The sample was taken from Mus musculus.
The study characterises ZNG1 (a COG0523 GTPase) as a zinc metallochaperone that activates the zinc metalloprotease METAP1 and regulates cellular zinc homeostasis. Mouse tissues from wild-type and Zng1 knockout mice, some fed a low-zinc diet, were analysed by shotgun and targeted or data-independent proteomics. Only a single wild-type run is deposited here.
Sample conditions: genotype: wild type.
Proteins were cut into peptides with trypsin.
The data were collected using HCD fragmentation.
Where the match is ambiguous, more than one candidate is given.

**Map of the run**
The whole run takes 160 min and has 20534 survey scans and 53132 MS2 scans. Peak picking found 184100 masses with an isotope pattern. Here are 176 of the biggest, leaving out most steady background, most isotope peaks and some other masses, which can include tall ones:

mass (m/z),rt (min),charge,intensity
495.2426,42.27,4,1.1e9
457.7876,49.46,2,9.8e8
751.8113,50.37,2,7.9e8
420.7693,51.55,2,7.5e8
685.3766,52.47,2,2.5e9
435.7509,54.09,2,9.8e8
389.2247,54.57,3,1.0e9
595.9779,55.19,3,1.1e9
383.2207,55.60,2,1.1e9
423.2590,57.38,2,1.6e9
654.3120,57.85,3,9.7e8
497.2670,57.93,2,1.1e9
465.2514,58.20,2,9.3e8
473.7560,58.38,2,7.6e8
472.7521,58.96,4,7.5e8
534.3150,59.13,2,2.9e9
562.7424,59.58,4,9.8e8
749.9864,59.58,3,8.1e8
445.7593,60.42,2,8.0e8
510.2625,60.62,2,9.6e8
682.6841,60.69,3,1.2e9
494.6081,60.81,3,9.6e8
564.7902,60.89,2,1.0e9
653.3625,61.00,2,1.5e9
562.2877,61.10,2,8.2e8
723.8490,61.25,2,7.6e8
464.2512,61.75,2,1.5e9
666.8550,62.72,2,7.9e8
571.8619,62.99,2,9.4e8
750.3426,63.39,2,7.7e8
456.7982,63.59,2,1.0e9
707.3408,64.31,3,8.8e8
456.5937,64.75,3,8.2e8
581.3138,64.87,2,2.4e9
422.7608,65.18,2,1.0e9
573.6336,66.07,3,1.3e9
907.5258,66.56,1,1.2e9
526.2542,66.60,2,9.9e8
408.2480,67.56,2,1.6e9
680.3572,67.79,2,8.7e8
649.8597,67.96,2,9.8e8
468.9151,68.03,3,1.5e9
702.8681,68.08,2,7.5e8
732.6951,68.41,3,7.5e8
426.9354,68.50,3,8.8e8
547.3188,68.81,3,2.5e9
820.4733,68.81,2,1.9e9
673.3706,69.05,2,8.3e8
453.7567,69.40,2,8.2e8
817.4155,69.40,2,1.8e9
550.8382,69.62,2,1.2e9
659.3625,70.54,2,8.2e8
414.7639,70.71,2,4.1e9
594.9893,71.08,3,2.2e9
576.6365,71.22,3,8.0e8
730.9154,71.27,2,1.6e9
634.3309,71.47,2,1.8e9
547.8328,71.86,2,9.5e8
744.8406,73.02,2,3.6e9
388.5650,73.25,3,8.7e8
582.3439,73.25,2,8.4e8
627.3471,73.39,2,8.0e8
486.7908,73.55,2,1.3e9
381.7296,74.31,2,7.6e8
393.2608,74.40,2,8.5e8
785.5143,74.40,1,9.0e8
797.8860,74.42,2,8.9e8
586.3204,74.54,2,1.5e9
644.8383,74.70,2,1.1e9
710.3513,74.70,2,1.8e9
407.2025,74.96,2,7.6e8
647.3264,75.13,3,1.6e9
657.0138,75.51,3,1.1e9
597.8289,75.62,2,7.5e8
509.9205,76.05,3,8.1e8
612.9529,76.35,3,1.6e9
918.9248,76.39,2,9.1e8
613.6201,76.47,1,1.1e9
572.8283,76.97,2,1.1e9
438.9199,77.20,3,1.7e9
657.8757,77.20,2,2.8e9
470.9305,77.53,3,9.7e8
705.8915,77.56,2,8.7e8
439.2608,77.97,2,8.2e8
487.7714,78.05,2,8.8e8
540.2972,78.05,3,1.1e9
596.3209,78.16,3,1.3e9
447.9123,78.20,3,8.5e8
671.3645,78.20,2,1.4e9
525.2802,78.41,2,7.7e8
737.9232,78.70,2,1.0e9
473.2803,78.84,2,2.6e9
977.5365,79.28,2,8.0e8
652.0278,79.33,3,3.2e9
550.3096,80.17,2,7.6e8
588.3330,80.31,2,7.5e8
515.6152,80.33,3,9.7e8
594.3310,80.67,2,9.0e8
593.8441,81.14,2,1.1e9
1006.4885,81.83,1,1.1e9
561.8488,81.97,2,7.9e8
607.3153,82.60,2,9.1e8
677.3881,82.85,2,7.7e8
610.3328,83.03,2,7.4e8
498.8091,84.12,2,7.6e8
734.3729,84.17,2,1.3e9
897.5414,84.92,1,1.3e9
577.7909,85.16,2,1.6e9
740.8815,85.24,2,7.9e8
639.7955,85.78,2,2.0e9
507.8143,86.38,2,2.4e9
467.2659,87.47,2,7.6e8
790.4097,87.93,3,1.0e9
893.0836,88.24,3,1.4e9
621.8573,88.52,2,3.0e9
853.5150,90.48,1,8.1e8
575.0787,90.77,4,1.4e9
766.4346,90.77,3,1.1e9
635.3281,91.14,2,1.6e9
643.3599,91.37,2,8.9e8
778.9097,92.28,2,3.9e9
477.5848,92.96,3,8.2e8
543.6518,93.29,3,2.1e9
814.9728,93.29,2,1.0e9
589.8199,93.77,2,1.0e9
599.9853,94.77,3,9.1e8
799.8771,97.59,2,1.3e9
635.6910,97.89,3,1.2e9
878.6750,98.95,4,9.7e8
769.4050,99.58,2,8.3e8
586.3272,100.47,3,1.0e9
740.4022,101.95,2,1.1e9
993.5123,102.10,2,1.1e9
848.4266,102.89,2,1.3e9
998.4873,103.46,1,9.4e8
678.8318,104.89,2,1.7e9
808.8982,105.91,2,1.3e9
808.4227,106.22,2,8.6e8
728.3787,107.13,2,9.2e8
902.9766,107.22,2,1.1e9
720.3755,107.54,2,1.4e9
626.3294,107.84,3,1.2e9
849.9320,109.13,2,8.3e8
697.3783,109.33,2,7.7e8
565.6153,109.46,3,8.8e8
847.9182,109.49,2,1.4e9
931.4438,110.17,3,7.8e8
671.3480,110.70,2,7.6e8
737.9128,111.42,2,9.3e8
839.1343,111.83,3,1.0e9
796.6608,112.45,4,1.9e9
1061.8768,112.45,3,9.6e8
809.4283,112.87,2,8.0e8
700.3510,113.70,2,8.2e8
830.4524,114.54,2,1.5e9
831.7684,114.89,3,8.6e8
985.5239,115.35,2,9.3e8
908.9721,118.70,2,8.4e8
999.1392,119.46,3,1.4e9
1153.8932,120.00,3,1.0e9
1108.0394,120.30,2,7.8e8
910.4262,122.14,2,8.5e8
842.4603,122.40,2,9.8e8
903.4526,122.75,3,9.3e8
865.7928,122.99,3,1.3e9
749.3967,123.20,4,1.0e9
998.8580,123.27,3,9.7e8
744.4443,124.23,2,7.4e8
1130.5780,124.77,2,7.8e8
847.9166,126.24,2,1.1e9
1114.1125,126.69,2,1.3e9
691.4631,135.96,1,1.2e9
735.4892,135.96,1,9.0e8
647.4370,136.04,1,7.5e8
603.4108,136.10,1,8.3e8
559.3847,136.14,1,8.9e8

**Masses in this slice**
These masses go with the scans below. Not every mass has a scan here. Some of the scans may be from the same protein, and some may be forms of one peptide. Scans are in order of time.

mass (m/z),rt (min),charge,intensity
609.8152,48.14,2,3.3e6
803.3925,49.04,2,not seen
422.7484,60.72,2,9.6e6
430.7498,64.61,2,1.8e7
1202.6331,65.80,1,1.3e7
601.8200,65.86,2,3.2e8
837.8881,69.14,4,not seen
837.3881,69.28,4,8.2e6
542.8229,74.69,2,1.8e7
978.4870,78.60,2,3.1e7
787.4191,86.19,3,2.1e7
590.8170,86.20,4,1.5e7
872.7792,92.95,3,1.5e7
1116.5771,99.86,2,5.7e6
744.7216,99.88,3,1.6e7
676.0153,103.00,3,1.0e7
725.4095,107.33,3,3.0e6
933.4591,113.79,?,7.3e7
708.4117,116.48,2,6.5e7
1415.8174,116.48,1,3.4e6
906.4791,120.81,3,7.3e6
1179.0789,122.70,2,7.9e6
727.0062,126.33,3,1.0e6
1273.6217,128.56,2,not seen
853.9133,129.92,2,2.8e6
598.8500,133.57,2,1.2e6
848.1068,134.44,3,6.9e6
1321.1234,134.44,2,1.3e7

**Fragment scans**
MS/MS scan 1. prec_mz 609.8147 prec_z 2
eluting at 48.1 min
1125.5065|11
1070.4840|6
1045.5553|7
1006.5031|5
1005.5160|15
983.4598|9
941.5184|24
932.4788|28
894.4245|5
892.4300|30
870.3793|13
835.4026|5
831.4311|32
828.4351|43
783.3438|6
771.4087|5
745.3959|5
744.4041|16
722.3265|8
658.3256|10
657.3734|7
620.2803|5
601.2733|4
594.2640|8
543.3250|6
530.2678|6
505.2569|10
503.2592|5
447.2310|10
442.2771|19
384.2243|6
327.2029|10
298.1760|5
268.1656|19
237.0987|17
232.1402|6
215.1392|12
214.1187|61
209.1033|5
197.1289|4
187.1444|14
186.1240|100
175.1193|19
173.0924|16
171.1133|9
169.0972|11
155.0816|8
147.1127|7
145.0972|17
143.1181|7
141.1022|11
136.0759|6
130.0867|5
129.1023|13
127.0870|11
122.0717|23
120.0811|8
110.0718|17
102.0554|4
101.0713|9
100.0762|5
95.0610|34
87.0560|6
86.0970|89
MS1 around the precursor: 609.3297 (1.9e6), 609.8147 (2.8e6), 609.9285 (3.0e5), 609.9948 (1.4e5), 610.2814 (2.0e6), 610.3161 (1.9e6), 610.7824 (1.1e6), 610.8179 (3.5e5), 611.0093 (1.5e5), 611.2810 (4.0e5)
Proposed peptide: NVIGLQM[Oxidation]GTNR
Confidence in the match: confident, 99%
From: Transgelin-2 (Tagln2, Q9WVA4)
Fragment assignments: imm L/I at 86.0970 | a1 at 87.0560 | imm Q at 101.0713 | y1 at 175.1193 | a2 at 186.1240 | b2 at 214.1187 | b3 at 327.2029 | b4 at 384.2243 | y4 at 447.2310 | y9++ at 503.2592 | y5-CH4SO at 530.2678 | y5 at 594.2640 | y6-CH4SO at 658.3256 | y6 at 722.3265 | y7-CH4SO at 771.4087 | y8-CH4SO at 828.4351 | y7 at 835.4026 | y8 at 892.4300 | y9-CH4SO at 941.5184 | y9 at 1005.5160
Apparently also in the isolation window: ATLTSSNTPLGR, 2+, precursor 609.33. Ions: b2 at 173.0924 | y2 at 232.1402 | y4 at 442.2771 | y5 at 543.3250 | y7 at 744.4041 | y8 at 831.4311 | y9 at 932.4788

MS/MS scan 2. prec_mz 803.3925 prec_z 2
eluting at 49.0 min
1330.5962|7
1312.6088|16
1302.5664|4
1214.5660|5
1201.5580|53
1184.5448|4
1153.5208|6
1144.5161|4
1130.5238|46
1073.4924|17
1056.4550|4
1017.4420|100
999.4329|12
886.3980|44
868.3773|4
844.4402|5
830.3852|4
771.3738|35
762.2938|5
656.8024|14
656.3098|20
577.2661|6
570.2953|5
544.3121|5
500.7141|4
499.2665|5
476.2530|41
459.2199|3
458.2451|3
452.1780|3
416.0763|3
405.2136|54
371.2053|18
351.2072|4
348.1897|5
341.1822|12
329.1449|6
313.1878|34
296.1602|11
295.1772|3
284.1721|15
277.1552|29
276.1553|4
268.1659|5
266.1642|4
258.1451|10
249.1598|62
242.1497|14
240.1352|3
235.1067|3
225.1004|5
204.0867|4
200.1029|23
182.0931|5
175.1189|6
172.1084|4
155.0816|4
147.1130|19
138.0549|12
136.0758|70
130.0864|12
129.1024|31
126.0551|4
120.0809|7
Proposed peptide: YLQAIMDSNAQSHK
Confidence in the match: confident, 99%
From: Phosphatidylinositol-3,5-bisphosphate 3-phosphatase MTMR2 (Mtmr2, Q9Z2D1)
Fragment assignments: y1-H2O at 129.1024 | y1-NH3 at 130.0864 | imm Y at 136.0758 | y1 at 147.1130 | int. QA-CO at 172.1084 | int. QA at 200.1029 | int. SH at 225.1004 | int. LQ at 242.1497 | a2 at 249.1598 | b2 at 277.1552 | y2 at 284.1721 | int. LQA at 313.1878 | y3 at 371.2053 | b3 at 405.2136 | b4-H2O at 458.2451 | b4-NH3 at 459.2199 | b4 at 476.2530 | y4 at 499.2665 | y9-NH3++ at 500.7141 | y5 at 570.2953 | y12-H2O++ at 656.3098 | y12-NH3++ at 656.8024 | y7 at 771.3738 | y8-H2O at 868.3773 | y8 at 886.3980 | y9-H2O at 999.4329 | y9 at 1017.4420 | y10 at 1130.5238 | y11-NH3 at 1184.5448 | y11 at 1201.5580 | y12-NH3 at 1312.6088

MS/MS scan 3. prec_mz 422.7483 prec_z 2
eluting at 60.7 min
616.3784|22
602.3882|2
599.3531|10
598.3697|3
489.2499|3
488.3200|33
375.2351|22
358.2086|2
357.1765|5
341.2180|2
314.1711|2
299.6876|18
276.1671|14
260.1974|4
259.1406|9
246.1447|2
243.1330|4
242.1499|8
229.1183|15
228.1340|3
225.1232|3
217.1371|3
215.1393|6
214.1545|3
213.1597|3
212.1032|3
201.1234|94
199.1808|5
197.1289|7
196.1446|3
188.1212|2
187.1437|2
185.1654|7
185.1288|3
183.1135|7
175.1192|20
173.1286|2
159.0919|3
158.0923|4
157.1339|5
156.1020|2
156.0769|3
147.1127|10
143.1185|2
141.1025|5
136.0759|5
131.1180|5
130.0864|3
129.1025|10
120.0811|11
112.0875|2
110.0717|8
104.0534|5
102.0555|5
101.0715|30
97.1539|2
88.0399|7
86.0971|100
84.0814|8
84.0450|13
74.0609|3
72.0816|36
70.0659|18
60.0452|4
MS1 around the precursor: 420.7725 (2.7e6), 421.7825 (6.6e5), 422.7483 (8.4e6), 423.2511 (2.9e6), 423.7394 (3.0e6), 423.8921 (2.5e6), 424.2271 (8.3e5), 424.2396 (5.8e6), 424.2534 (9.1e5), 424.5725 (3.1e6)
Proposed peptide: DLQLVTR
Confidence in the match: probable, 95%
From: tRNA pseudouridine synthase Pus10 (Pus10, Q9D3U0)
Fragment assignments: imm V at 72.0816 | imm T at 74.0609 | imm Q-NH3 at 84.0450 | imm L/I at 86.0971 | a1 at 88.0399 | imm Q at 101.0715 | imm R-NH3 at 112.0875 | y1-NH3 at 158.0923 | y1 at 175.1192 | int. LV-CO at 185.1654 | a2 at 201.1234 | int. LV at 213.1597 | int. LQ-CO at 214.1545 | b2 at 229.1183 | int. LQ at 242.1499 | y2-NH3 at 259.1406 | y2 at 276.1671 | y5-H2O++ at 299.6876 | int. QLV at 341.2180 | b3 at 357.1765 | y3-NH3 at 358.2086 | y3 at 375.2351 | y4 at 488.3200 | y5-H2O at 598.3697 | y5-NH3 at 599.3531 | y5 at 616.3784

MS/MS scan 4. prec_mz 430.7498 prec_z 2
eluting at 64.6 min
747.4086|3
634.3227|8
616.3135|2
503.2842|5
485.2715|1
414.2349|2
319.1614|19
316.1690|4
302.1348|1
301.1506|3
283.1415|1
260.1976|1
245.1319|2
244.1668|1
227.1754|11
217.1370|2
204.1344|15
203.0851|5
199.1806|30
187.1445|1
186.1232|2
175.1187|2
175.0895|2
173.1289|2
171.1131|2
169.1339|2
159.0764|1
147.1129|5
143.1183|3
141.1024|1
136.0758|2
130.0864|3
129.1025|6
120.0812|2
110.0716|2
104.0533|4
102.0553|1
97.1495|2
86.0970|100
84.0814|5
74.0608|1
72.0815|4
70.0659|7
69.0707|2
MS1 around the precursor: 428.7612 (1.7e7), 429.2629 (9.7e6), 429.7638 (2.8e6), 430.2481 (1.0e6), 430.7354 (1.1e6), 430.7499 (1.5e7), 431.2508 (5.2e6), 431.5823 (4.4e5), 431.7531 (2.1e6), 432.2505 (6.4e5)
Proposed peptide: ILMAIN[Deamidated]GK
Confidence in the match: confident, 99%
From: Membrane-associated progesterone receptor component 1 (Pgrmc1, O55022)
Fragment assignments: imm K-NH3 at 84.0814 | imm L/I at 86.0970 | imm M at 104.0533 | y1-H2O at 129.1025 | y1-NH3 at 130.0864 | y1 at 147.1129 | int. MA-CO at 175.0895 | y2-H2O at 186.1232 | a2 at 199.1806 | int. MA at 203.0851 | y2 at 204.1344 | int. LM-CO at 217.1370 | b2 at 227.1754 | int. LM at 245.1319 | y3-H2O at 301.1506 | y3-NH3 at 302.1348 | int. LMA at 316.1690 | y3 at 319.1614 | y4-H2O at 414.2349 | y5 at 503.2842 | y6 at 634.3227 | y7 at 747.4086

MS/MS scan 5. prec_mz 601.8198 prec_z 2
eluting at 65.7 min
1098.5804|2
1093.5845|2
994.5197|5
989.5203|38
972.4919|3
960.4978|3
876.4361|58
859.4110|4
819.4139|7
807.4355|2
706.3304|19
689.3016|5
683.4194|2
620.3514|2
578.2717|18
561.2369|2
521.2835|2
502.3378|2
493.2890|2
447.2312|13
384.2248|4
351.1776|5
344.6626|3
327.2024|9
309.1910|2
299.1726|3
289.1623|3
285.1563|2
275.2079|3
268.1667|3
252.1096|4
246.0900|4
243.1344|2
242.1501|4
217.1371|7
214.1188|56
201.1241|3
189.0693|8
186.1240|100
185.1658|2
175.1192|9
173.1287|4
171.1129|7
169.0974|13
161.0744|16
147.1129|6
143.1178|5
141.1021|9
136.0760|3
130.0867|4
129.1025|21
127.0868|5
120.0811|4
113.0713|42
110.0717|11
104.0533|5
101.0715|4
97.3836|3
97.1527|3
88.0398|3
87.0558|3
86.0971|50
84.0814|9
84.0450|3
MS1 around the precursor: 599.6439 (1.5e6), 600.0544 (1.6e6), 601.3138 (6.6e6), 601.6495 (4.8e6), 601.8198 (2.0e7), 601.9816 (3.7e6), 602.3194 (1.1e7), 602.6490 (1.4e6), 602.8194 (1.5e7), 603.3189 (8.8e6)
Relative to scan 1, this peptide measures about 15.99 Da lighter. Recurring here: scan 1's b2, b3, b4, y1 and y4. Moved by the same mass: that scan's y5 to 578.2717, y6 to 706.3304, y7 to 819.4139, y8 to 876.4361, y9 to 989.5203.
Proposed peptide: NVIGLQMGTNR
Confidence in the match: confident, 99%
From: Transgelin-2 (Tagln2, Q9WVA4)
Fragment assignments: imm Q-NH3 at 84.0450 | imm L/I at 86.0971 | a1 at 87.0558 | imm Q at 101.0715 | imm M at 104.0533 | int. IG-CO at 143.1178 | int. IG at 171.1129 | y1 at 175.1192 | a2 at 186.1240 | b2 at 214.1188 | int. LQ at 242.1501 | y2 at 289.1623 | int. GLQ at 299.1726 | b3-H2O at 309.1910 | b3 at 327.2024 | y6-H2O++ at 344.6626 | b4 at 384.2248 | y4 at 447.2312 | y5 at 578.2717 | y6-NH3 at 689.3016 | y6 at 706.3304 | y7 at 819.4139 | y8-NH3 at 859.4110 | y8 at 876.4361 | y9-NH3 at 972.4919 | y9 at 989.5203
Apparently also in the isolation window: GMGLVNHVFTEDNLKK, 3+, precursor 601.32. Ions: y1 at 147.1129 | b2 at 189.0693 | b3 at 246.0900 | y2 at 275.2079 | y4 at 502.3378 | y8 at 994.5197 | y9 at 1093.5845

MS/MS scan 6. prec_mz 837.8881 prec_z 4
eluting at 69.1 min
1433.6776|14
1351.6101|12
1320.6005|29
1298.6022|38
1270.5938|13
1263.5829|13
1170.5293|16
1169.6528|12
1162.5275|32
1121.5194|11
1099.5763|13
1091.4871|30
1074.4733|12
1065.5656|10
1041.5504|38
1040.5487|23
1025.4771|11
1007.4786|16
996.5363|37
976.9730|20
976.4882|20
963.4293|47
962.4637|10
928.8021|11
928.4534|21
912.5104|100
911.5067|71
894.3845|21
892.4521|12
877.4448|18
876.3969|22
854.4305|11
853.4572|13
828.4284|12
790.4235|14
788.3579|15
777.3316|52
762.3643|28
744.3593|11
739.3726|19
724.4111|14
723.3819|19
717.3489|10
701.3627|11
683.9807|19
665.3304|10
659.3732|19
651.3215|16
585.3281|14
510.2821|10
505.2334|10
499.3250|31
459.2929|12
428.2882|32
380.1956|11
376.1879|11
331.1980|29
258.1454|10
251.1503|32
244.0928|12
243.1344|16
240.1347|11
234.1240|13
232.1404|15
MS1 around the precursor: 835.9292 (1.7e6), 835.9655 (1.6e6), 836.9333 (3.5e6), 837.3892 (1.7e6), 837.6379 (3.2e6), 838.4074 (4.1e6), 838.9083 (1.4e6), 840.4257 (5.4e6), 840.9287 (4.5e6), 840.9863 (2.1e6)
Proposed peptide: LHEDGIDNLSEDGKEGVSVTEDESMAEKPSK with an M+3 precursor
Confidence in the match: probable, 90%
From: tRNA pseudouridine synthase Pus10 (Pus10, Q9D3U0)
Fragment assignments: b2 at 251.1503 | y3 at 331.1980 | b3 at 380.1956 | y4 at 459.2929 | y6 at 659.3732 | b6 at 665.3304 | b14++ at 762.3643 | y7 at 790.4235 | b8-H2O at 876.3969 | y8 at 877.4448 | b8 at 894.3845 | b9 at 1007.4786 | y10 at 1121.5194 | b22++ at 1170.5293 | y12 at 1351.6101

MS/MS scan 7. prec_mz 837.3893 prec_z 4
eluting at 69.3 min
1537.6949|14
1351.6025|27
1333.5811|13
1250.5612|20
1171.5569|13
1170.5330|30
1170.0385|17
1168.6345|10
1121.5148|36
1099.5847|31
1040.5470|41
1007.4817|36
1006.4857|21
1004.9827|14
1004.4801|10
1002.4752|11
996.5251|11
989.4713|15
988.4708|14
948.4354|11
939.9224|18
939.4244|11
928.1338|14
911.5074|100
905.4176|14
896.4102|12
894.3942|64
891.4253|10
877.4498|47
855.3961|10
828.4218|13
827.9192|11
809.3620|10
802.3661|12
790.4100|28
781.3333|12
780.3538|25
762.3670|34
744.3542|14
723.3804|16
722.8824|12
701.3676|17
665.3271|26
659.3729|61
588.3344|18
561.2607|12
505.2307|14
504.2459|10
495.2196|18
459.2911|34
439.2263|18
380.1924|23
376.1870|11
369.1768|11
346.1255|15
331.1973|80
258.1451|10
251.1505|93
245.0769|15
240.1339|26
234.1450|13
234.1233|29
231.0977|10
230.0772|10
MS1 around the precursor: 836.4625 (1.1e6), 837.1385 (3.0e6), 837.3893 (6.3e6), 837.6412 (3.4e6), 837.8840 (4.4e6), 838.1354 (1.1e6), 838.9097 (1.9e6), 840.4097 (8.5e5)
Proposed peptide: LHEDGIDNLSEDGKEGVSVTEDESMAEKPSK with an M+1 precursor
Confidence in the match: confident, 99%
From: tRNA pseudouridine synthase Pus10 (Pus10, Q9D3U0)
Fragment assignments: int. DN at 230.0772 | int. TE at 231.0977 | y2 at 234.1450 | int. KE-H2O at 240.1339 | int. ED at 245.0769 | b2 at 251.1505 | int. KE at 258.1451 | y3 at 331.1973 | int. TED at 346.1255 | b3 at 380.1924 | y8++ at 439.2263 | y4 at 459.2911 | b4 at 495.2196 | b9++ at 504.2459 | y10++ at 561.2607 | y5 at 588.3344 | y6 at 659.3729 | b6 at 665.3271 | b7 at 780.3538 | y7 at 790.4100 | b16++ at 855.3961 | y8 at 877.4498 | b8 at 894.3942 | b18-H2O++ at 939.4244 | b18-NH3++ at 939.9224 | b18++ at 948.4354 | y9-H2O at 988.4708 | y9-H2O 13C at 989.4713 | y19++ at 1004.4801 | y19++ 13C at 1004.9827 | y9 at 1006.4857 | b9 at 1007.4817 | y10 at 1121.5148 | y22++ at 1170.0385 | b22++ at 1170.5330 | y11 at 1250.5612 | y12-H2O at 1333.5811 | y12 at 1351.6025 | y14 at 1537.6949

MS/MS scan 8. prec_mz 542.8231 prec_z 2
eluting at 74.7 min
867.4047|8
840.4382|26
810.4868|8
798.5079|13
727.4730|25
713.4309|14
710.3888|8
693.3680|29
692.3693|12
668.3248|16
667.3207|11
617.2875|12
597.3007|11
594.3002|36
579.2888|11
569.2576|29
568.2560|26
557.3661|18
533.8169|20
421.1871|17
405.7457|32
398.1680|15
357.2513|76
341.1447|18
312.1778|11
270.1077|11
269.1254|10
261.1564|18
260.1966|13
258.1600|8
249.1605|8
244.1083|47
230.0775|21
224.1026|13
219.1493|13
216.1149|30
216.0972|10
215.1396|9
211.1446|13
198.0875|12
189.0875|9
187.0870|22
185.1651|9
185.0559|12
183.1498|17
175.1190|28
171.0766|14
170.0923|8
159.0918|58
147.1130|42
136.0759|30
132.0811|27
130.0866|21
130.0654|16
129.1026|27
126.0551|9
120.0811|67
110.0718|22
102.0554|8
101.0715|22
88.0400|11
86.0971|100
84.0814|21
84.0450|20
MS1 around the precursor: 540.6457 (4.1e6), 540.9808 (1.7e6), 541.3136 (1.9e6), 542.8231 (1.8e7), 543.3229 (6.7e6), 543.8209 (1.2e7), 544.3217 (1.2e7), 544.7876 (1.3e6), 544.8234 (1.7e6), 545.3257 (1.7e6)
Proposed peptide: QSAAGLSLPLK
Confidence in the match: confident, 99%
From: Reticulophagy regulator 1 (Retreg1, Q8VE91)
Fragment assignments: imm Q-NH3 at 84.0450 | imm K-NH3 at 84.0814 | imm L/I at 86.0971 | a1 at 101.0715 | y1-H2O at 129.1026 | y1-NH3 at 130.0866 | y1 at 147.1130 | b2-H2O at 198.0875 | b2 at 216.0972 | y2 at 260.1966 | b3-H2O at 269.1254 | b3-NH3 at 270.1077 | b4-NH3 at 341.1447 | y3 at 357.2513 | b5-NH3 at 398.1680 | precursor-H2O++ at 533.8169 | y5 at 557.3661 | b7-H2O at 597.3007 | b8-H2O at 710.3888 | y7 at 727.4730 | y8 at 798.5079
Apparently also in the isolation window: DNWVFC[Carbamidomethyl]GGK, 2+, precursor 541.74. Ions: b2 at 230.0775 | y3 at 261.1564 | y4 at 421.1871 | y5 at 568.2560 | y6 at 667.3207

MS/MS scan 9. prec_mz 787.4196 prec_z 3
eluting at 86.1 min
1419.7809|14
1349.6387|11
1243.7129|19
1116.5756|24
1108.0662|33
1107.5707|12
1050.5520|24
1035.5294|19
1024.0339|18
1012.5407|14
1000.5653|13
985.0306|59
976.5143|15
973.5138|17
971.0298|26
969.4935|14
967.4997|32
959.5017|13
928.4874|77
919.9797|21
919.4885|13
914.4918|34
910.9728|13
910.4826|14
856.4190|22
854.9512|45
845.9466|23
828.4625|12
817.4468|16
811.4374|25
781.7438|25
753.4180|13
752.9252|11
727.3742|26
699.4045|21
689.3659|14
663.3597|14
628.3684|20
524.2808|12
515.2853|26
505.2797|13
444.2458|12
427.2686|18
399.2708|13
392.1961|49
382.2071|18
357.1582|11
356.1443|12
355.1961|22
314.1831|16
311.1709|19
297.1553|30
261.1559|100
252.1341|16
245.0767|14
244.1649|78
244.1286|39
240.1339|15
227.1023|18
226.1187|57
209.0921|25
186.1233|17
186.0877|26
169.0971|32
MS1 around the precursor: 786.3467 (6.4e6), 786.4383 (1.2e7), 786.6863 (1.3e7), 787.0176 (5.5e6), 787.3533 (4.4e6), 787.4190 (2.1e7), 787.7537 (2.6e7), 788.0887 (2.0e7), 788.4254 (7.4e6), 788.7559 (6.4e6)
Proposed peptide: KGQLNADEISLRPAQSFLMNK
Confidence in the match: confident, 99%
From: Eukaryotic translation initiation factor 4 gamma 2 (Eif4g2, Q62448)
Fragment assignments: b2-NH3 at 169.0971 | int. GQ at 186.0877 | b2 at 186.1233 | y2-NH3 at 244.1286 | int. DE at 245.0767 | y2 at 261.1559 | b3-NH3 at 297.1553 | b3 at 314.1831 | y3 at 392.1961 | a4 at 399.2708 | b4 at 427.2686 | y4 at 505.2797 | b5-NH3 at 524.2808 | b12++ at 663.3597 | b7 at 727.3742 | y13++ at 752.9252 | precursor-NH3+++ at 781.7438 | b15++ at 811.4374 | y14++ at 817.4468 | b16-H2O++ at 845.9466 | b16++ at 854.9512 | b8 at 856.4190 | y16++ at 910.4826 | b17-H2O++ at 919.4885 | b17-NH3++ at 919.9797 | b17++ at 928.4874 | y17++ at 967.4997 | b9 at 969.4935 | b18-NH3++ at 976.5143 | b18++ at 985.0306 | y18++ at 1024.0339 | y9 at 1035.5294 | b19++ at 1050.5520 | b20++ at 1107.5707 | y20-NH3++ at 1108.0662 | y20++ at 1116.5756

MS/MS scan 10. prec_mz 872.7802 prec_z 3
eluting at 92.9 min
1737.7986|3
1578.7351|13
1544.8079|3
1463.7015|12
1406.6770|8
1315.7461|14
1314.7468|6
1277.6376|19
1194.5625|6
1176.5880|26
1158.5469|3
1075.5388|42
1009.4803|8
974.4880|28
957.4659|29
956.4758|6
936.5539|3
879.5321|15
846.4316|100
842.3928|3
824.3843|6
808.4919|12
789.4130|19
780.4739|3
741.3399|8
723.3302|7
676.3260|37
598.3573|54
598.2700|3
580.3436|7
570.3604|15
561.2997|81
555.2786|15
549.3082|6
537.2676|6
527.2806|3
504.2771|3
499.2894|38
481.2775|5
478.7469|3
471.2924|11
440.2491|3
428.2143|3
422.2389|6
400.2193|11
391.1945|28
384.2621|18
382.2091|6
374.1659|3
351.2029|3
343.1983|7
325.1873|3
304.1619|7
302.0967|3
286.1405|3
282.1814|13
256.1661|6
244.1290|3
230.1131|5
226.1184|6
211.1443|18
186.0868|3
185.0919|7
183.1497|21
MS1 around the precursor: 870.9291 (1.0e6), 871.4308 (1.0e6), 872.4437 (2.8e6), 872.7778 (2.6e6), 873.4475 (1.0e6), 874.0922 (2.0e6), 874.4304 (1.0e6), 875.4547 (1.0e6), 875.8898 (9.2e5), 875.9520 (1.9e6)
Proposed peptide: no peptide assigned

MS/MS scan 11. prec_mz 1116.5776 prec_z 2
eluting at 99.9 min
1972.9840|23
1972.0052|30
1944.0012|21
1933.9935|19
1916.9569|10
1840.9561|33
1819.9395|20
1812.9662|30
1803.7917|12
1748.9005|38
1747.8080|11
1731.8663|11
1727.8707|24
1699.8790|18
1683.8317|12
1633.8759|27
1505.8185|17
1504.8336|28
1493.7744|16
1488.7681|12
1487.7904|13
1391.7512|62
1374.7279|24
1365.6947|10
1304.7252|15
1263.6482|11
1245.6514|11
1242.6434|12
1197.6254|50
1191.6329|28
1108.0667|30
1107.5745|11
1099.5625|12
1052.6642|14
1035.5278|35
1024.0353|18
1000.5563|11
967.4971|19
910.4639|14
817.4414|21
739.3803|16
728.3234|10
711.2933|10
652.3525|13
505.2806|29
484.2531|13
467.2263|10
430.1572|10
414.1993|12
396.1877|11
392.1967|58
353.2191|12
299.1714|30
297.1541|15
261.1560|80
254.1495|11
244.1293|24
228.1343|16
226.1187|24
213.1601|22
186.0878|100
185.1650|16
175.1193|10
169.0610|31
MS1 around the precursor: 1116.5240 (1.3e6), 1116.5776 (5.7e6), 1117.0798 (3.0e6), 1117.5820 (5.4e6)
Relative to scan 9, the neutral mass is about 128.10 Da lighter. Recurring here: that scan's y2, y3, y4, y9, y14++, y16++, y17++ and y18++. Shifted by that mass: that scan's b3 to 186.0878 (b2 here), b4 to 299.1714 (b3 here), b8 to 728.3234 (b7 here).
Proposed peptide: GQLNADEISLRPAQSFLMNK
Confidence in the match: confident, 99%
From: Eukaryotic translation initiation factor 4 gamma 2 (Eif4g2, Q62448)
Fragment assignments: b2-NH3 at 169.0610 | b2 at 186.0878 | int. LN at 228.1343 | y2-NH3 at 244.1293 | y2 at 261.1560 | int. PAQ at 297.1541 | b3 at 299.1714 | y3 at 392.1967 | b4-NH3 at 396.1877 | int. LNAD at 414.1993 | int. NADE at 430.1572 | b5-NH3 at 467.2263 | b5 at 484.2531 | y4 at 505.2806 | y5 at 652.3525 | b7-NH3 at 711.2933 | b7 at 728.3234 | y6 at 739.3803 | y14++ at 817.4414 | y16++ at 910.4639 | y17++ at 967.4971 | y18++ at 1024.0353 | y9 at 1035.5278 | precursor-H2O++ at 1107.5745 | precursor-NH3++ at 1108.0667 | y10 at 1191.6329 | b11 at 1197.6254 | y11 at 1304.7252 | y12-NH3 at 1374.7279 | y12 at 1391.7512 | b14 at 1493.7744 | y13 at 1504.8336 | y14 at 1633.8759 | a16 at 1699.8790 | b16 at 1727.8707 | y15-NH3 at 1731.8663 | y15 at 1748.9005 | a17 at 1812.9662 | y16 at 1819.9395 | b17 at 1840.9561 | y17-NH3 at 1916.9569 | y17 at 1933.9935 | a18 at 1944.0012 | b18 at 1972.0052

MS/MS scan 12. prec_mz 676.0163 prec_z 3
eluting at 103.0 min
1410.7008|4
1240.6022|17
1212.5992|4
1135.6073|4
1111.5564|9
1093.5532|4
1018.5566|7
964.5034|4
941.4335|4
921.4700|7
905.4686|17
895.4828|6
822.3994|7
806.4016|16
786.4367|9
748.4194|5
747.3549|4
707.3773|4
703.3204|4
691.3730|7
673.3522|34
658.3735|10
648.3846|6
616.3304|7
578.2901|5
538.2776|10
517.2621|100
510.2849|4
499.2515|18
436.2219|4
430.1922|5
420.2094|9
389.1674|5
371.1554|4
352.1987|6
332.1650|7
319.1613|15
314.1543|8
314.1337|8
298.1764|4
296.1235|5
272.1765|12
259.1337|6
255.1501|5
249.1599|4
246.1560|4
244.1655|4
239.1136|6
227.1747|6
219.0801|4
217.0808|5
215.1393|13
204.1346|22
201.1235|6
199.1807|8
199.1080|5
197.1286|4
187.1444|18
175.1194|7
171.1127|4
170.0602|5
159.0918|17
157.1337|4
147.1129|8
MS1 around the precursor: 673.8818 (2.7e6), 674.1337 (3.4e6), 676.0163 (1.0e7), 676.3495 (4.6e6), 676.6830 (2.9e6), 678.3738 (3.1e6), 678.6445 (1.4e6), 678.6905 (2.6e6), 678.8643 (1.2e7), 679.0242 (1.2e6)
Proposed peptide: WITHPLFSEELGVPTDGK
Confidence in the match: confident, 99%
From: tRNA pseudouridine synthase Pus10 (Pus10, Q9D3U0)
Fragment assignments: y1 at 147.1129 | imm W at 159.0918 | int. LG at 171.1127 | int. IT-CO at 187.1444 | int. VP at 197.1286 | int. PT at 199.1080 | y2 at 204.1346 | int. IT at 215.1393 | int. SE at 217.0808 | int. TH at 239.1136 | y5++ at 259.1337 | a2 at 272.1765 | int. PTD-H2O at 296.1235 | int. VPT at 298.1764 | int. PTD at 314.1337 | y3 at 319.1613 | int. ITH at 352.1987 | int. PTDG at 371.1554 | y4 at 420.2094 | y5-H2O at 499.2515 | a4 at 510.2849 | y5 at 517.2621 | b4 at 538.2776 | y6 at 616.3304 | y7 at 673.3522 | b6 at 748.4194 | y8 at 786.4367 | b7 at 895.4828 | b8-H2O at 964.5034 | b9-H2O at 1093.5532 | b9 at 1111.5564 | a10 at 1212.5992 | b10 at 1240.6022 | b12 at 1410.7008

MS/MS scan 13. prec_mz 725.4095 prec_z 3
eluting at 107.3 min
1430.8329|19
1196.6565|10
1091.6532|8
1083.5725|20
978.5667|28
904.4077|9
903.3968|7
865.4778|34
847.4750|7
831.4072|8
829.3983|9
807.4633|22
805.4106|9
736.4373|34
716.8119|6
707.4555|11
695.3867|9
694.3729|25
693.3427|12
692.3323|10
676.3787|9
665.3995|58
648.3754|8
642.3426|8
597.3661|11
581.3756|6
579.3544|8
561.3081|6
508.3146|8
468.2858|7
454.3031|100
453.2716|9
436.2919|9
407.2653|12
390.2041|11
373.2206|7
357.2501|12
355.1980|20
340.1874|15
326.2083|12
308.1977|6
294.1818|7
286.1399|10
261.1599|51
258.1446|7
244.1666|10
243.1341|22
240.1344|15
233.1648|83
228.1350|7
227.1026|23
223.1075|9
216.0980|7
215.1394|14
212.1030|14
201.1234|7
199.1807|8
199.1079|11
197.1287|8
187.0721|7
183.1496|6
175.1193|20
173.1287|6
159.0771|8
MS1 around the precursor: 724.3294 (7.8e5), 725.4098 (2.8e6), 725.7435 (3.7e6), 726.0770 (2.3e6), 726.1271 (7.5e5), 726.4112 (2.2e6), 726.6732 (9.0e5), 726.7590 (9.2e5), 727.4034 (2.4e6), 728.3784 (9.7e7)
Proposed peptide: FLEPEKPELILEAPNPPLK
Confidence in the match: confident, 99%
From: tRNA pseudouridine synthase Pus10 (Pus10, Q9D3U0)
Fragment assignments: int. EP-CO at 199.1079 | int. PN at 212.1030 | int. LE-CO at 215.1394 | int. EP at 227.1026 | a2 at 233.1648 | int. EK-H2O at 240.1344 | int. LE at 243.1341 | int. EK at 258.1446 | b2 at 261.1599 | int. PPL at 308.1977 | int. LEP at 340.1874 | int. PEK at 355.1980 | y3 at 357.2501 | b3 at 390.2041 | y4-H2O at 436.2919 | int. PELI at 453.2716 | y4 at 454.3031 | int. KPEL at 468.2858 | y6-NH3 at 648.3754 | y6 at 665.3995 | y7 at 736.4373 | y8-H2O at 847.4750 | y8 at 865.4778 | y9 at 978.5667 | b9 at 1083.5725 | y10 at 1091.6532 | b10 at 1196.6565 | y13 at 1430.8329

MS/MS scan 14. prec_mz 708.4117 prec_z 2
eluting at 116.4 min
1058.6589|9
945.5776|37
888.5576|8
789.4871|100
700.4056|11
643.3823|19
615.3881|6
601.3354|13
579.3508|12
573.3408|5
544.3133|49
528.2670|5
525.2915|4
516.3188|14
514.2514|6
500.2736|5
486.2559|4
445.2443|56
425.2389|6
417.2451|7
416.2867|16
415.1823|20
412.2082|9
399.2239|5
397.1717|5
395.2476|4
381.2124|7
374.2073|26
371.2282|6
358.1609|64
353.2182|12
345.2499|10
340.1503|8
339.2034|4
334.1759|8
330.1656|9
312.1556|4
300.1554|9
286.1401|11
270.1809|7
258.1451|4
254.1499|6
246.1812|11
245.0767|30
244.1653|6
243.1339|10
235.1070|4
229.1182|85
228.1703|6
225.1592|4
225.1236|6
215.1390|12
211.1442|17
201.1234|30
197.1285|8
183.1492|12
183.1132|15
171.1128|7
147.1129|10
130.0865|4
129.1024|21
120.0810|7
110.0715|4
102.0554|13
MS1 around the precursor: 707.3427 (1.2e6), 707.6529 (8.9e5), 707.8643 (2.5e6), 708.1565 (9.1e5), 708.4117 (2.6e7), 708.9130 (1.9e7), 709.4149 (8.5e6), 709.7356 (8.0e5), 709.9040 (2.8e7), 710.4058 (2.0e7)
Proposed peptide: LDELGVPLYAVVK
Confidence in the match: confident, 99%
From: Peroxiredoxin-like 2A (Prxl2a, Q9CYH2)
Fragment assignments: imm E at 102.0554 | y1-H2O at 129.1024 | y1-NH3 at 130.0865 | y1 at 147.1129 | int. LG at 171.1128 | int. PL-CO at 183.1492 | int. VP at 197.1285 | a2 at 201.1234 | int. PL at 211.1442 | int. EL-CO at 215.1390 | int. EL-H2O at 225.1236 | y2-H2O at 228.1703 | b2 at 229.1182 | int. YA at 235.1070 | int. EL at 243.1339 | int. DE at 245.0767 | y2 at 246.1812 | int. GVP at 254.1499 | int. LGV at 270.1809 | int. ELG at 300.1554 | a3 at 330.1656 | int. YAV at 334.1759 | b3-H2O at 340.1503 | y3 at 345.2499 | b3 at 358.1609 | int. PLY at 374.2073 | y7++ at 395.2476 | int. ELGV at 399.2239 | int. DELG at 415.1823 | y4 at 416.2867 | int. PLYA at 445.2443 | a5 at 500.2736 | b5 at 528.2670 | int. PLYAV at 544.3133 | y5 at 579.3508 | int. PLYAVV at 643.3823 | y7 at 789.4871 | y8 at 888.5576 | y9 at 945.5776 | y10 at 1058.6589

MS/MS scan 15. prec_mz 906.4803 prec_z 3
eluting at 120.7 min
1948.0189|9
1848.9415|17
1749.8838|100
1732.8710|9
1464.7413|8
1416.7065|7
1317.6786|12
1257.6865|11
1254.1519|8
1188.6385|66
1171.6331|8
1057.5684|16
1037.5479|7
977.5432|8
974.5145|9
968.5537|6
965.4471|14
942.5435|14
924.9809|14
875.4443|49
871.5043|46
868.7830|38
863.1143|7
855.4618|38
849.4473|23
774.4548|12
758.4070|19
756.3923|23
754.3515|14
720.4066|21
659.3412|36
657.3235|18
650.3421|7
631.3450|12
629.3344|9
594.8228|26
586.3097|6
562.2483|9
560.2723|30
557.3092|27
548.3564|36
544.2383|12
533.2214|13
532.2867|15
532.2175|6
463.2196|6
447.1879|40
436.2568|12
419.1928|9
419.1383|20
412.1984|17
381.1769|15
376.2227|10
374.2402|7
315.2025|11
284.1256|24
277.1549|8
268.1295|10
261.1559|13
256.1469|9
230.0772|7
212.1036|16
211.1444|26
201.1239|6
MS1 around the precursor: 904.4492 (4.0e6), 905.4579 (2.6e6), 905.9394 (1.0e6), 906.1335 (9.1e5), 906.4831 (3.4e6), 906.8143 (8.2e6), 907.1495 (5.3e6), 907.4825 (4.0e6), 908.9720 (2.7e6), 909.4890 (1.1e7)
Proposed peptide: LPPGEYIVVPSTFEPNKEGDFLLR
Confidence in the match: confident, 99%
From: Calpain-1 catalytic subunit (Capn1, O35350)
Fragment assignments: b2 at 211.1444 | int. PN at 212.1036 | int. YI at 277.1549 | int. PGE at 284.1256 | int. YIV at 376.2227 | int. PPGE at 381.1769 | int. PGEY at 447.1879 | int. GEYI at 463.2196 | int. PPGEY at 544.2383 | y4 at 548.3564 | int. PGEYI at 560.2723 | int. PSTFE at 562.2483 | y10-NH3++ at 586.3097 | y10++ at 594.8228 | a6 at 629.3344 | y11-H2O++ at 650.3421 | b6 at 657.3235 | y11++ at 659.3412 | y6 at 720.4066 | y7 at 849.4473 | y23+++ at 868.7830 | y15++ at 875.4443 | y16++ at 924.9809 | b9 at 968.5537 | y17++ at 974.5145 | y8 at 977.5432 | y10 at 1188.6385 | y22++ at 1254.1519 | y11 at 1317.6786 | y12 at 1464.7413 | y15-NH3 at 1732.8710 | y15 at 1749.8838 | y16 at 1848.9415 | y17 at 1948.0189

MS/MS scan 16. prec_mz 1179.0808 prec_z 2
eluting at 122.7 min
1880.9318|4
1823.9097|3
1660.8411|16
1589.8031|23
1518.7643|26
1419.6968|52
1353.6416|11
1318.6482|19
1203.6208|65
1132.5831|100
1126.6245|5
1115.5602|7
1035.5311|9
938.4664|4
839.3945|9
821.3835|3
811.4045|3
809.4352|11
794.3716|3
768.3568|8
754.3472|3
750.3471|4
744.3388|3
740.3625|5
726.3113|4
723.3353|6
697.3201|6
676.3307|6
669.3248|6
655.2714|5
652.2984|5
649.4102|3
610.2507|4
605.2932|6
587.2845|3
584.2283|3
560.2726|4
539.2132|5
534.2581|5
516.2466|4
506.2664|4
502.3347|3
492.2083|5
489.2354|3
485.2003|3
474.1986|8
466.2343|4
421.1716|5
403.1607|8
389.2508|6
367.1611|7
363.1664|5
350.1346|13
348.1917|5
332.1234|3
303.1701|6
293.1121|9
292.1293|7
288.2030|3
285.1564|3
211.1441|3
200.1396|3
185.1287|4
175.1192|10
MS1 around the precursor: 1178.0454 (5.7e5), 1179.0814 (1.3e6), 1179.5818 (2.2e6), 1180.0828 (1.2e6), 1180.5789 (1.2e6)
Proposed peptide: ALYEGYAAVTDAPPEC[Carbamidomethyl]FLTLR
Confidence in the match: confident, 99%
From: Dipeptidyl peptidase 3 (Dpp3, Q99KK7)
Fragment assignments: y1 at 175.1192 | b2 at 185.1287 | y2 at 288.2030 | int. GYA at 292.1293 | int. YE at 293.1121 | int. YEG-H2O at 332.1234 | b3 at 348.1917 | int. YEG at 350.1346 | int. GYAA at 363.1664 | y3 at 389.2508 | int. EGYA at 421.1716 | y4 at 502.3347 | b5-H2O at 516.2466 | b5 at 534.2581 | y5 at 649.4102 | a6 at 669.3248 | b6 at 697.3201 | a7 at 740.3625 | int. PPEC[Carbamidomethyl]FL at 744.3388 | b7-H2O at 750.3471 | b7 at 768.3568 | y6 at 809.4352 | a8 at 811.4045 | b8-H2O at 821.3835 | b8 at 839.3945 | b9 at 938.4664 | y8 at 1035.5311 | y9-NH3 at 1115.5602 | y9 at 1132.5831 | y10 at 1203.6208 | y11 at 1318.6482 | y13 at 1518.7643 | y14 at 1589.8031 | y15 at 1660.8411 | y16 at 1823.9097 | y17 at 1880.9318

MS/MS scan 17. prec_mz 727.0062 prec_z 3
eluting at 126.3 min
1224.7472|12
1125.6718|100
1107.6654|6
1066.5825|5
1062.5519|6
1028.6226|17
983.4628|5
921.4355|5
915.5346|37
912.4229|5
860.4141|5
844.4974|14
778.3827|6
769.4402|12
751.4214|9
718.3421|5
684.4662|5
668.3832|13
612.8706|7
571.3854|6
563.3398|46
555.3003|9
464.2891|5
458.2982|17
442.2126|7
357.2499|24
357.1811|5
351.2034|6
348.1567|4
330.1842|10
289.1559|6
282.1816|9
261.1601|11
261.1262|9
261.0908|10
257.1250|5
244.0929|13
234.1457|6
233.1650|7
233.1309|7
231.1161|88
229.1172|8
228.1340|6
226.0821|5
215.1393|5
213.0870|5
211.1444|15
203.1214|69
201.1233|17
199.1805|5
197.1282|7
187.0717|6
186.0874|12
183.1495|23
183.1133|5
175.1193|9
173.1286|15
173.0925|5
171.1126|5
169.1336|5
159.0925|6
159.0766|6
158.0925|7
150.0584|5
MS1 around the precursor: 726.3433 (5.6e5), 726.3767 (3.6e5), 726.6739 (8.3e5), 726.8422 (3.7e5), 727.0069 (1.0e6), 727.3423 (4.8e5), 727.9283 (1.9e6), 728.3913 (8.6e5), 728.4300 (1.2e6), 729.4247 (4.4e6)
Proposed peptide: unknown

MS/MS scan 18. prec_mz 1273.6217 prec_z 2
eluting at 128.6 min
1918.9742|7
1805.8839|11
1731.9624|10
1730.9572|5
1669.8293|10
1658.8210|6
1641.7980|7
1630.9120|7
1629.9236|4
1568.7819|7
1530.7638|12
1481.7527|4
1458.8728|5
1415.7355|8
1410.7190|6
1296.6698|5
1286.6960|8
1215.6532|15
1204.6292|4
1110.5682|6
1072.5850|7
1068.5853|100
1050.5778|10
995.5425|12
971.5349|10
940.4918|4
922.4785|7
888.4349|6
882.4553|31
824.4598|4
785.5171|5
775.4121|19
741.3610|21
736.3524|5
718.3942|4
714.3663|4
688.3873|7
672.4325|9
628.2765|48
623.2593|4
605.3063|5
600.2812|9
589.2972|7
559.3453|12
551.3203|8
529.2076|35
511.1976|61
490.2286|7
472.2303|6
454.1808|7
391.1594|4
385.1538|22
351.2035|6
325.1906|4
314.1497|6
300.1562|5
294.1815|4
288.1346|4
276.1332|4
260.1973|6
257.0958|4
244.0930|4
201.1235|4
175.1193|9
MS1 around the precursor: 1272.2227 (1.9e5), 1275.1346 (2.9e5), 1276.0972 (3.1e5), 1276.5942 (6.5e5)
Proposed peptide: C[Pyro-carbamidomethyl]LQSGVLFQDEAFPPVSHSLGFK
Confidence in the match: likely, 75%
Runners-up: another sequence or form (unlikely, 25%)
From: Calpain-1 catalytic subunit (Capn1, O35350), if the peptide is right
Fragment assignments: int. SL at 201.1235 | int. QD at 244.0930 | b2 at 257.0958 | int. FQ at 276.1332 | y2 at 294.1815 | y3 at 351.2035 | b3 at 385.1538 | int. FQD at 391.1594 | b4-H2O at 454.1808 | b5-H2O at 511.1976 | b5 at 529.2076 | y5 at 551.3203 | a6 at 600.2812 | int. PPVSHS at 605.3063 | b6 at 628.2765 | b7 at 741.3610 | y7 at 775.4121 | b8 at 888.4349 | y9 at 971.5349 | y10-H2O at 1050.5778 | y10 at 1068.5853 | y11 at 1215.6532 | y12 at 1286.6960 | y13 at 1415.7355 | y14 at 1530.7638 | y15-NH3 at 1641.7980 | y15 at 1658.8210 | y16 at 1805.8839 | y17 at 1918.9742

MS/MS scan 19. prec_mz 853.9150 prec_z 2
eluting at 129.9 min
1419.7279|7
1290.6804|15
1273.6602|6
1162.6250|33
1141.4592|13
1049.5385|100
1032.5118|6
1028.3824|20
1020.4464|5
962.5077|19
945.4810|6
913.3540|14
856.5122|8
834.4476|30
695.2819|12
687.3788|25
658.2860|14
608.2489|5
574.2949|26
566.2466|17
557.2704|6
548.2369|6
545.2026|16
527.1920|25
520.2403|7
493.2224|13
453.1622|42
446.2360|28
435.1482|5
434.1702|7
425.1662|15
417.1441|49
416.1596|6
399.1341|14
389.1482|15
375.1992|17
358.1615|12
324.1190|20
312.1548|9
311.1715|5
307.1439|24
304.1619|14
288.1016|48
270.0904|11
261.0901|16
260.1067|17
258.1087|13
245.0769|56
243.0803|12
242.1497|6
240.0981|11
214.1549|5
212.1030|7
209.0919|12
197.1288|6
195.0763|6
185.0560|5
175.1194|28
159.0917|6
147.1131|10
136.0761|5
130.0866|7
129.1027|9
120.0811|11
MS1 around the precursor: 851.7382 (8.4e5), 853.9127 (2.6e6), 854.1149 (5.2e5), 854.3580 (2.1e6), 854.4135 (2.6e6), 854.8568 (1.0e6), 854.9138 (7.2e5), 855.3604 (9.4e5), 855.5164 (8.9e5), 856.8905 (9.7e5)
Proposed peptide: [Formyl]-QMEQISQFLQAAER
Confidence in the match: probable, 90%
From: Transgelin-2 (Tagln2, Q9WVA4)
Fragment assignments: imm F at 120.0811 | y1 at 175.1194 | int. QI-CO at 214.1549 | int. EQ-H2O at 240.0981 | int. QI at 242.1497 | int. ME-H2O at 243.0803 | int. EQ at 258.1087 | a2 at 260.1067 | int. ME at 261.0901 | b2-H2O at 270.0904 | b2 at 288.1016 | y2 at 304.1619 | y3 at 375.1992 | a3 at 389.1482 | b3-H2O at 399.1341 | b3 at 417.1441 | y4 at 446.2360 | b4-H2O at 527.1920 | b4 at 545.2026 | y5-NH3 at 557.2704 | y5 at 574.2949 | b5 at 658.2860 | y6 at 687.3788 | y7 at 834.4476 | y8-NH3 at 945.4810 | y8 at 962.5077 | b8 at 1020.4464 | y9-NH3 at 1032.5118 | y9 at 1049.5385 | y10 at 1162.6250 | y11-NH3 at 1273.6602 | y11 at 1290.6804 | y12 at 1419.7279

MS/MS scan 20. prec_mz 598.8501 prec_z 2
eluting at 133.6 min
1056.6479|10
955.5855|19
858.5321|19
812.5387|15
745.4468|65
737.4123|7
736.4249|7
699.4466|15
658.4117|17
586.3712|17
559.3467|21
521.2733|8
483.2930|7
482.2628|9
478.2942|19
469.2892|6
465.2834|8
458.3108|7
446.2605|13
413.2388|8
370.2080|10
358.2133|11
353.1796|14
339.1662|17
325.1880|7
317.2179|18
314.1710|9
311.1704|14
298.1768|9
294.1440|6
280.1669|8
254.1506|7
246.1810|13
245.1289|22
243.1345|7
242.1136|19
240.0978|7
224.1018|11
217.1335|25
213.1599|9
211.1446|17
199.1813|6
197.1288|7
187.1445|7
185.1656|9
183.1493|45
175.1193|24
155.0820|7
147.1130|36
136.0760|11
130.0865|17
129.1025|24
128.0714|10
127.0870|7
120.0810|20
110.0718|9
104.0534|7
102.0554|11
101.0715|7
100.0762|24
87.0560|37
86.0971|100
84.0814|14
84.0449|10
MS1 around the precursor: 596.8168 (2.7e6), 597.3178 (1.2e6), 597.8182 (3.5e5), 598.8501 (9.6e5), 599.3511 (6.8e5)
Proposed peptide: [Formyl]-VNPLSVLEAVK
Confidence in the match: probable, 90%
From: Peroxiredoxin-like 2A (Prxl2a, Q9CYH2)
Fragment assignments: imm E-H2O at 84.0449 | imm K-NH3 at 84.0814 | imm L/I at 86.0971 | imm N at 87.0560 | a1 at 100.0762 | imm E at 102.0554 | b1 at 128.0714 | y1-H2O at 129.1025 | y1-NH3 at 130.0865 | y1 at 147.1130 | int. PL-CO at 183.1493 | int. VL-CO at 185.1656 | int. PL at 211.1446 | int. VL at 213.1599 | b2-H2O at 224.1018 | b2 at 242.1136 | int. LE at 243.1345 | y2 at 246.1810 | int. PLS-H2O at 280.1669 | int. PLS at 298.1768 | a3 at 311.1704 | int. LEA at 314.1710 | y3 at 317.2179 | int. NPL at 325.1880 | b3 at 339.1662 | int. VLEA at 413.2388 | y4 at 446.2605 | y9-H2O++ at 469.2892 | y9++ at 478.2942 | b5-H2O at 521.2733 | y5 at 559.3467 | y6 at 658.4117 | y7 at 745.4468 | y8 at 858.5321 | y9 at 955.5855

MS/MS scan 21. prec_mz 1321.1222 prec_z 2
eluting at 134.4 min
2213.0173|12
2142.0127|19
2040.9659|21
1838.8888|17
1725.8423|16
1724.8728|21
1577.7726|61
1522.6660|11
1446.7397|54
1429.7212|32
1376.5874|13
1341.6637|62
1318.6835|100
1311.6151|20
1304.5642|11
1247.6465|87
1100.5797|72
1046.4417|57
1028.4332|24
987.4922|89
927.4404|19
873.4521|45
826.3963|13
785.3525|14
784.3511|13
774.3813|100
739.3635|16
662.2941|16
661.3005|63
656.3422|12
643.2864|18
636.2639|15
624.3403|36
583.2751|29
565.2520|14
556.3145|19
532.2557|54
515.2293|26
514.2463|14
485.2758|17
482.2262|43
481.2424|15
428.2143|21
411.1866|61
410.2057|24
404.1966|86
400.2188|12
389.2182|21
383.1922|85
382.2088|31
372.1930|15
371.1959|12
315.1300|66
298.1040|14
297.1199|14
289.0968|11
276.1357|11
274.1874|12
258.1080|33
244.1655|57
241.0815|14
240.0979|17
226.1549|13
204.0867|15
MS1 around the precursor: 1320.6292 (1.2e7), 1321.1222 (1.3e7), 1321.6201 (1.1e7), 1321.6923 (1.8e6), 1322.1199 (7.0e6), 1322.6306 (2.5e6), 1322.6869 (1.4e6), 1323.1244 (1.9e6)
Proposed peptide: QEGIATSDNFMQAFLNVLEQC[Carbamidomethyl]PK with an M+1 precursor
Confidence in the match: confident, 99%
From: Eukaryotic translation initiation factor 4 gamma 2 (Eif4g2, Q62448)
Fragment assignments: y2-H2O at 226.1549 | b2-H2O at 240.0979 | b2-NH3 at 241.0815 | y2 at 244.1655 | b2 at 258.1080 | int. QC[Carbamidomethyl] at 289.0968 | b3-H2O at 297.1199 | b3-NH3 at 298.1040 | b3 at 315.1300 | int. LEQ at 371.1959 | a4 at 400.2188 | y3 at 404.1966 | b4-H2O at 410.2057 | b4-NH3 at 411.1866 | b4 at 428.2143 | b5-H2O at 481.2424 | b5-NH3 at 482.2262 | y4-H2O at 514.2463 | y4-NH3 at 515.2293 | y4 at 532.2557 | b6-NH3 at 583.2751 | y5-H2O at 643.2864 | y5 at 661.3005 | y6 at 774.3813 | b8-H2O at 784.3511 | b8-H2O 13C at 785.3525 | y7 at 873.4521 | y8 at 987.4922 | b10-NH3 at 1046.4417 | y9 at 1100.5797 | y10 at 1247.6465 | b12-H2O at 1304.5642 | precursor-H2O++ at 1311.6151 | y11 at 1318.6835 | b13-NH3 at 1376.5874 | y12-NH3 at 1429.7212 | y12 at 1446.7397 | b14-H2O at 1522.6660 | y13 at 1577.7726 | y15 at 1838.8888 | y17 at 2040.9659 | y18 at 2142.0127 | y19 at 2213.0173

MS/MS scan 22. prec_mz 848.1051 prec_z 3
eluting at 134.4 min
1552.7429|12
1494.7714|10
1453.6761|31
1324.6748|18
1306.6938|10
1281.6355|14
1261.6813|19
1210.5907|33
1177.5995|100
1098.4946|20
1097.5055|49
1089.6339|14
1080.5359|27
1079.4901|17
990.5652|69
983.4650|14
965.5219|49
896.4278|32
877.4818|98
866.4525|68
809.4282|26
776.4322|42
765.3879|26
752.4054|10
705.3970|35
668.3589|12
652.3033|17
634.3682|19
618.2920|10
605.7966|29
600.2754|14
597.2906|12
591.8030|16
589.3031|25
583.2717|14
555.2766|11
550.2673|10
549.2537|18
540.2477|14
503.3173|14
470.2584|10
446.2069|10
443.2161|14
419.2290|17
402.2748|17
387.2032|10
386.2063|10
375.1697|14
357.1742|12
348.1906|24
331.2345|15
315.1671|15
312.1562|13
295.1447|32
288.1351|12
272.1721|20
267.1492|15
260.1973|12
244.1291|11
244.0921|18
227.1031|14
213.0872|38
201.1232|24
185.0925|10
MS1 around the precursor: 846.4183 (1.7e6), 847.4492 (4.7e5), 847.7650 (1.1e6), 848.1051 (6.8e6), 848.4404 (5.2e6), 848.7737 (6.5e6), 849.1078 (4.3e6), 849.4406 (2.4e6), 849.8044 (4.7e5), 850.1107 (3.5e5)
Proposed peptide: SDQALHLMSNLAGDVITAAMTAAIK
Confidence in the match: confident, 99%
From: Reticulophagy regulator 1 (Retreg1, Q8VE91)
Fragment assignments: int. DQ at 244.0921 | int. TAA at 244.1291 | y2 at 260.1973 | int. SNL at 315.1671 | y3 at 331.2345 | int. LAGD at 357.1742 | int. TAAM at 375.1697 | int. SNLA at 386.2063 | y4 at 402.2748 | int. LMSN at 446.2069 | y5 at 503.3173 | b10-H2O++ at 540.2477 | b10++ at 549.2537 | b11-NH3++ at 597.2906 | b11++ at 605.7966 | b6 at 652.3033 | y7 at 705.3970 | b7 at 765.3879 | y8 at 776.4322 | y9 at 877.4818 | b8 at 896.4278 | b9 at 983.4650 | y10 at 990.5652 | b10-H2O at 1079.4901 | y11 at 1089.6339 | b10 at 1097.5055 | b11 at 1210.5907 | y13 at 1261.6813 | b12 at 1281.6355 | b14 at 1453.6761 | b15 at 1552.7429

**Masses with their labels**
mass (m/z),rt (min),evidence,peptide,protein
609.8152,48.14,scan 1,NVIGLQM[Oxidation]GTNR,Tagln2
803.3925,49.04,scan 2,YLQAIMDSNAQSHK,Mtmr2
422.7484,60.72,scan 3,DLQLVTR,Pus10
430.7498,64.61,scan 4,ILMAIN[Deamidated]GK,Pgrmc1
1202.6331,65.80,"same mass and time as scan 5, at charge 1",NVIGLQMGTNR,Tagln2
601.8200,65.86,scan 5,NVIGLQMGTNR,Tagln2
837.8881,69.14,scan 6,LHEDGIDNLSEDGKEGVSVTEDESMAEKPSK with an M+3 precursor,Pus10
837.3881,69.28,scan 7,LHEDGIDNLSEDGKEGVSVTEDESMAEKPSK with an M+1 precursor,Pus10
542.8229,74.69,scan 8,QSAAGLSLPLK,Retreg1
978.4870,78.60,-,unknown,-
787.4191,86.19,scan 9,KGQLNADEISLRPAQSFLMNK,Eif4g2
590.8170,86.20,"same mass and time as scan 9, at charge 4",KGQLNADEISLRPAQSFLMNK,Eif4g2
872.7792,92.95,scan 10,unknown,-
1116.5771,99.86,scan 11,GQLNADEISLRPAQSFLMNK,Eif4g2
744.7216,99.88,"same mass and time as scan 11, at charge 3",GQLNADEISLRPAQSFLMNK,Eif4g2
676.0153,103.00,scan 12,WITHPLFSEELGVPTDGK,Pus10
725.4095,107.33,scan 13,FLEPEKPELILEAPNPPLK,Pus10
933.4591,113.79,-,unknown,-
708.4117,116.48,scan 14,LDELGVPLYAVVK,Prxl2a
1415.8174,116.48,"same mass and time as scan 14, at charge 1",LDELGVPLYAVVK,Prxl2a
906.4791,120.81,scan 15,LPPGEYIVVPSTFEPNKEGDFLLR,Capn1
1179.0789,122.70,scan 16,ALYEGYAAVTDAPPEC[Carbamidomethyl]FLTLR,Dpp3
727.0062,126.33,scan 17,unknown,-
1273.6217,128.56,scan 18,C[Pyro-carbamidomethyl]LQSGVLFQDEAFPPVSHSLGFK (uncertain),"Capn1, if the peptide is right"
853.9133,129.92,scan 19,[Formyl]-QMEQISQFLQAAER,Tagln2
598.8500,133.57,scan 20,[Formyl]-VNPLSVLEAVK,Prxl2a
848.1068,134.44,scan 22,SDQALHLMSNLAGDVITAAMTAAIK,Retreg1
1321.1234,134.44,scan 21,QEGIATSDNFMQAFLNVLEQC[Carbamidomethyl]PK with an M+1 precursor,Eif4g2

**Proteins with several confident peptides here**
- Scans 1, 5 and 19: 2 peptides of Transgelin-2 (Tagln2, Q9WVA4). These scans cover residues 89-102 and 172-182 of its 199 residues.
- Scans 3, 6, 7, 12 and 13: 4 peptides of tRNA pseudouridine synthase Pus10 (Pus10, Q9D3U0). These scans cover residues 51-69, 73-103, 186-203 and 389-395 of its 527 residues.
- Scans 8 and 22: 2 peptides of Reticulophagy regulator 1 (Retreg1, Q8VE91). These scans cover residues 374-409 of its 480 residues.
- Scans 9, 11 and 21: 3 peptides of Eukaryotic translation initiation factor 4 gamma 2 (Eif4g2, Q62448). These scans cover residues 463-483 and 608-630 of its 906 residues.
- Scans 14 and 20: 2 peptides of Peroxiredoxin-like 2A (Prxl2a, Q9CYH2). These scans cover residues 91-103 and 196-206 of its 218 residues.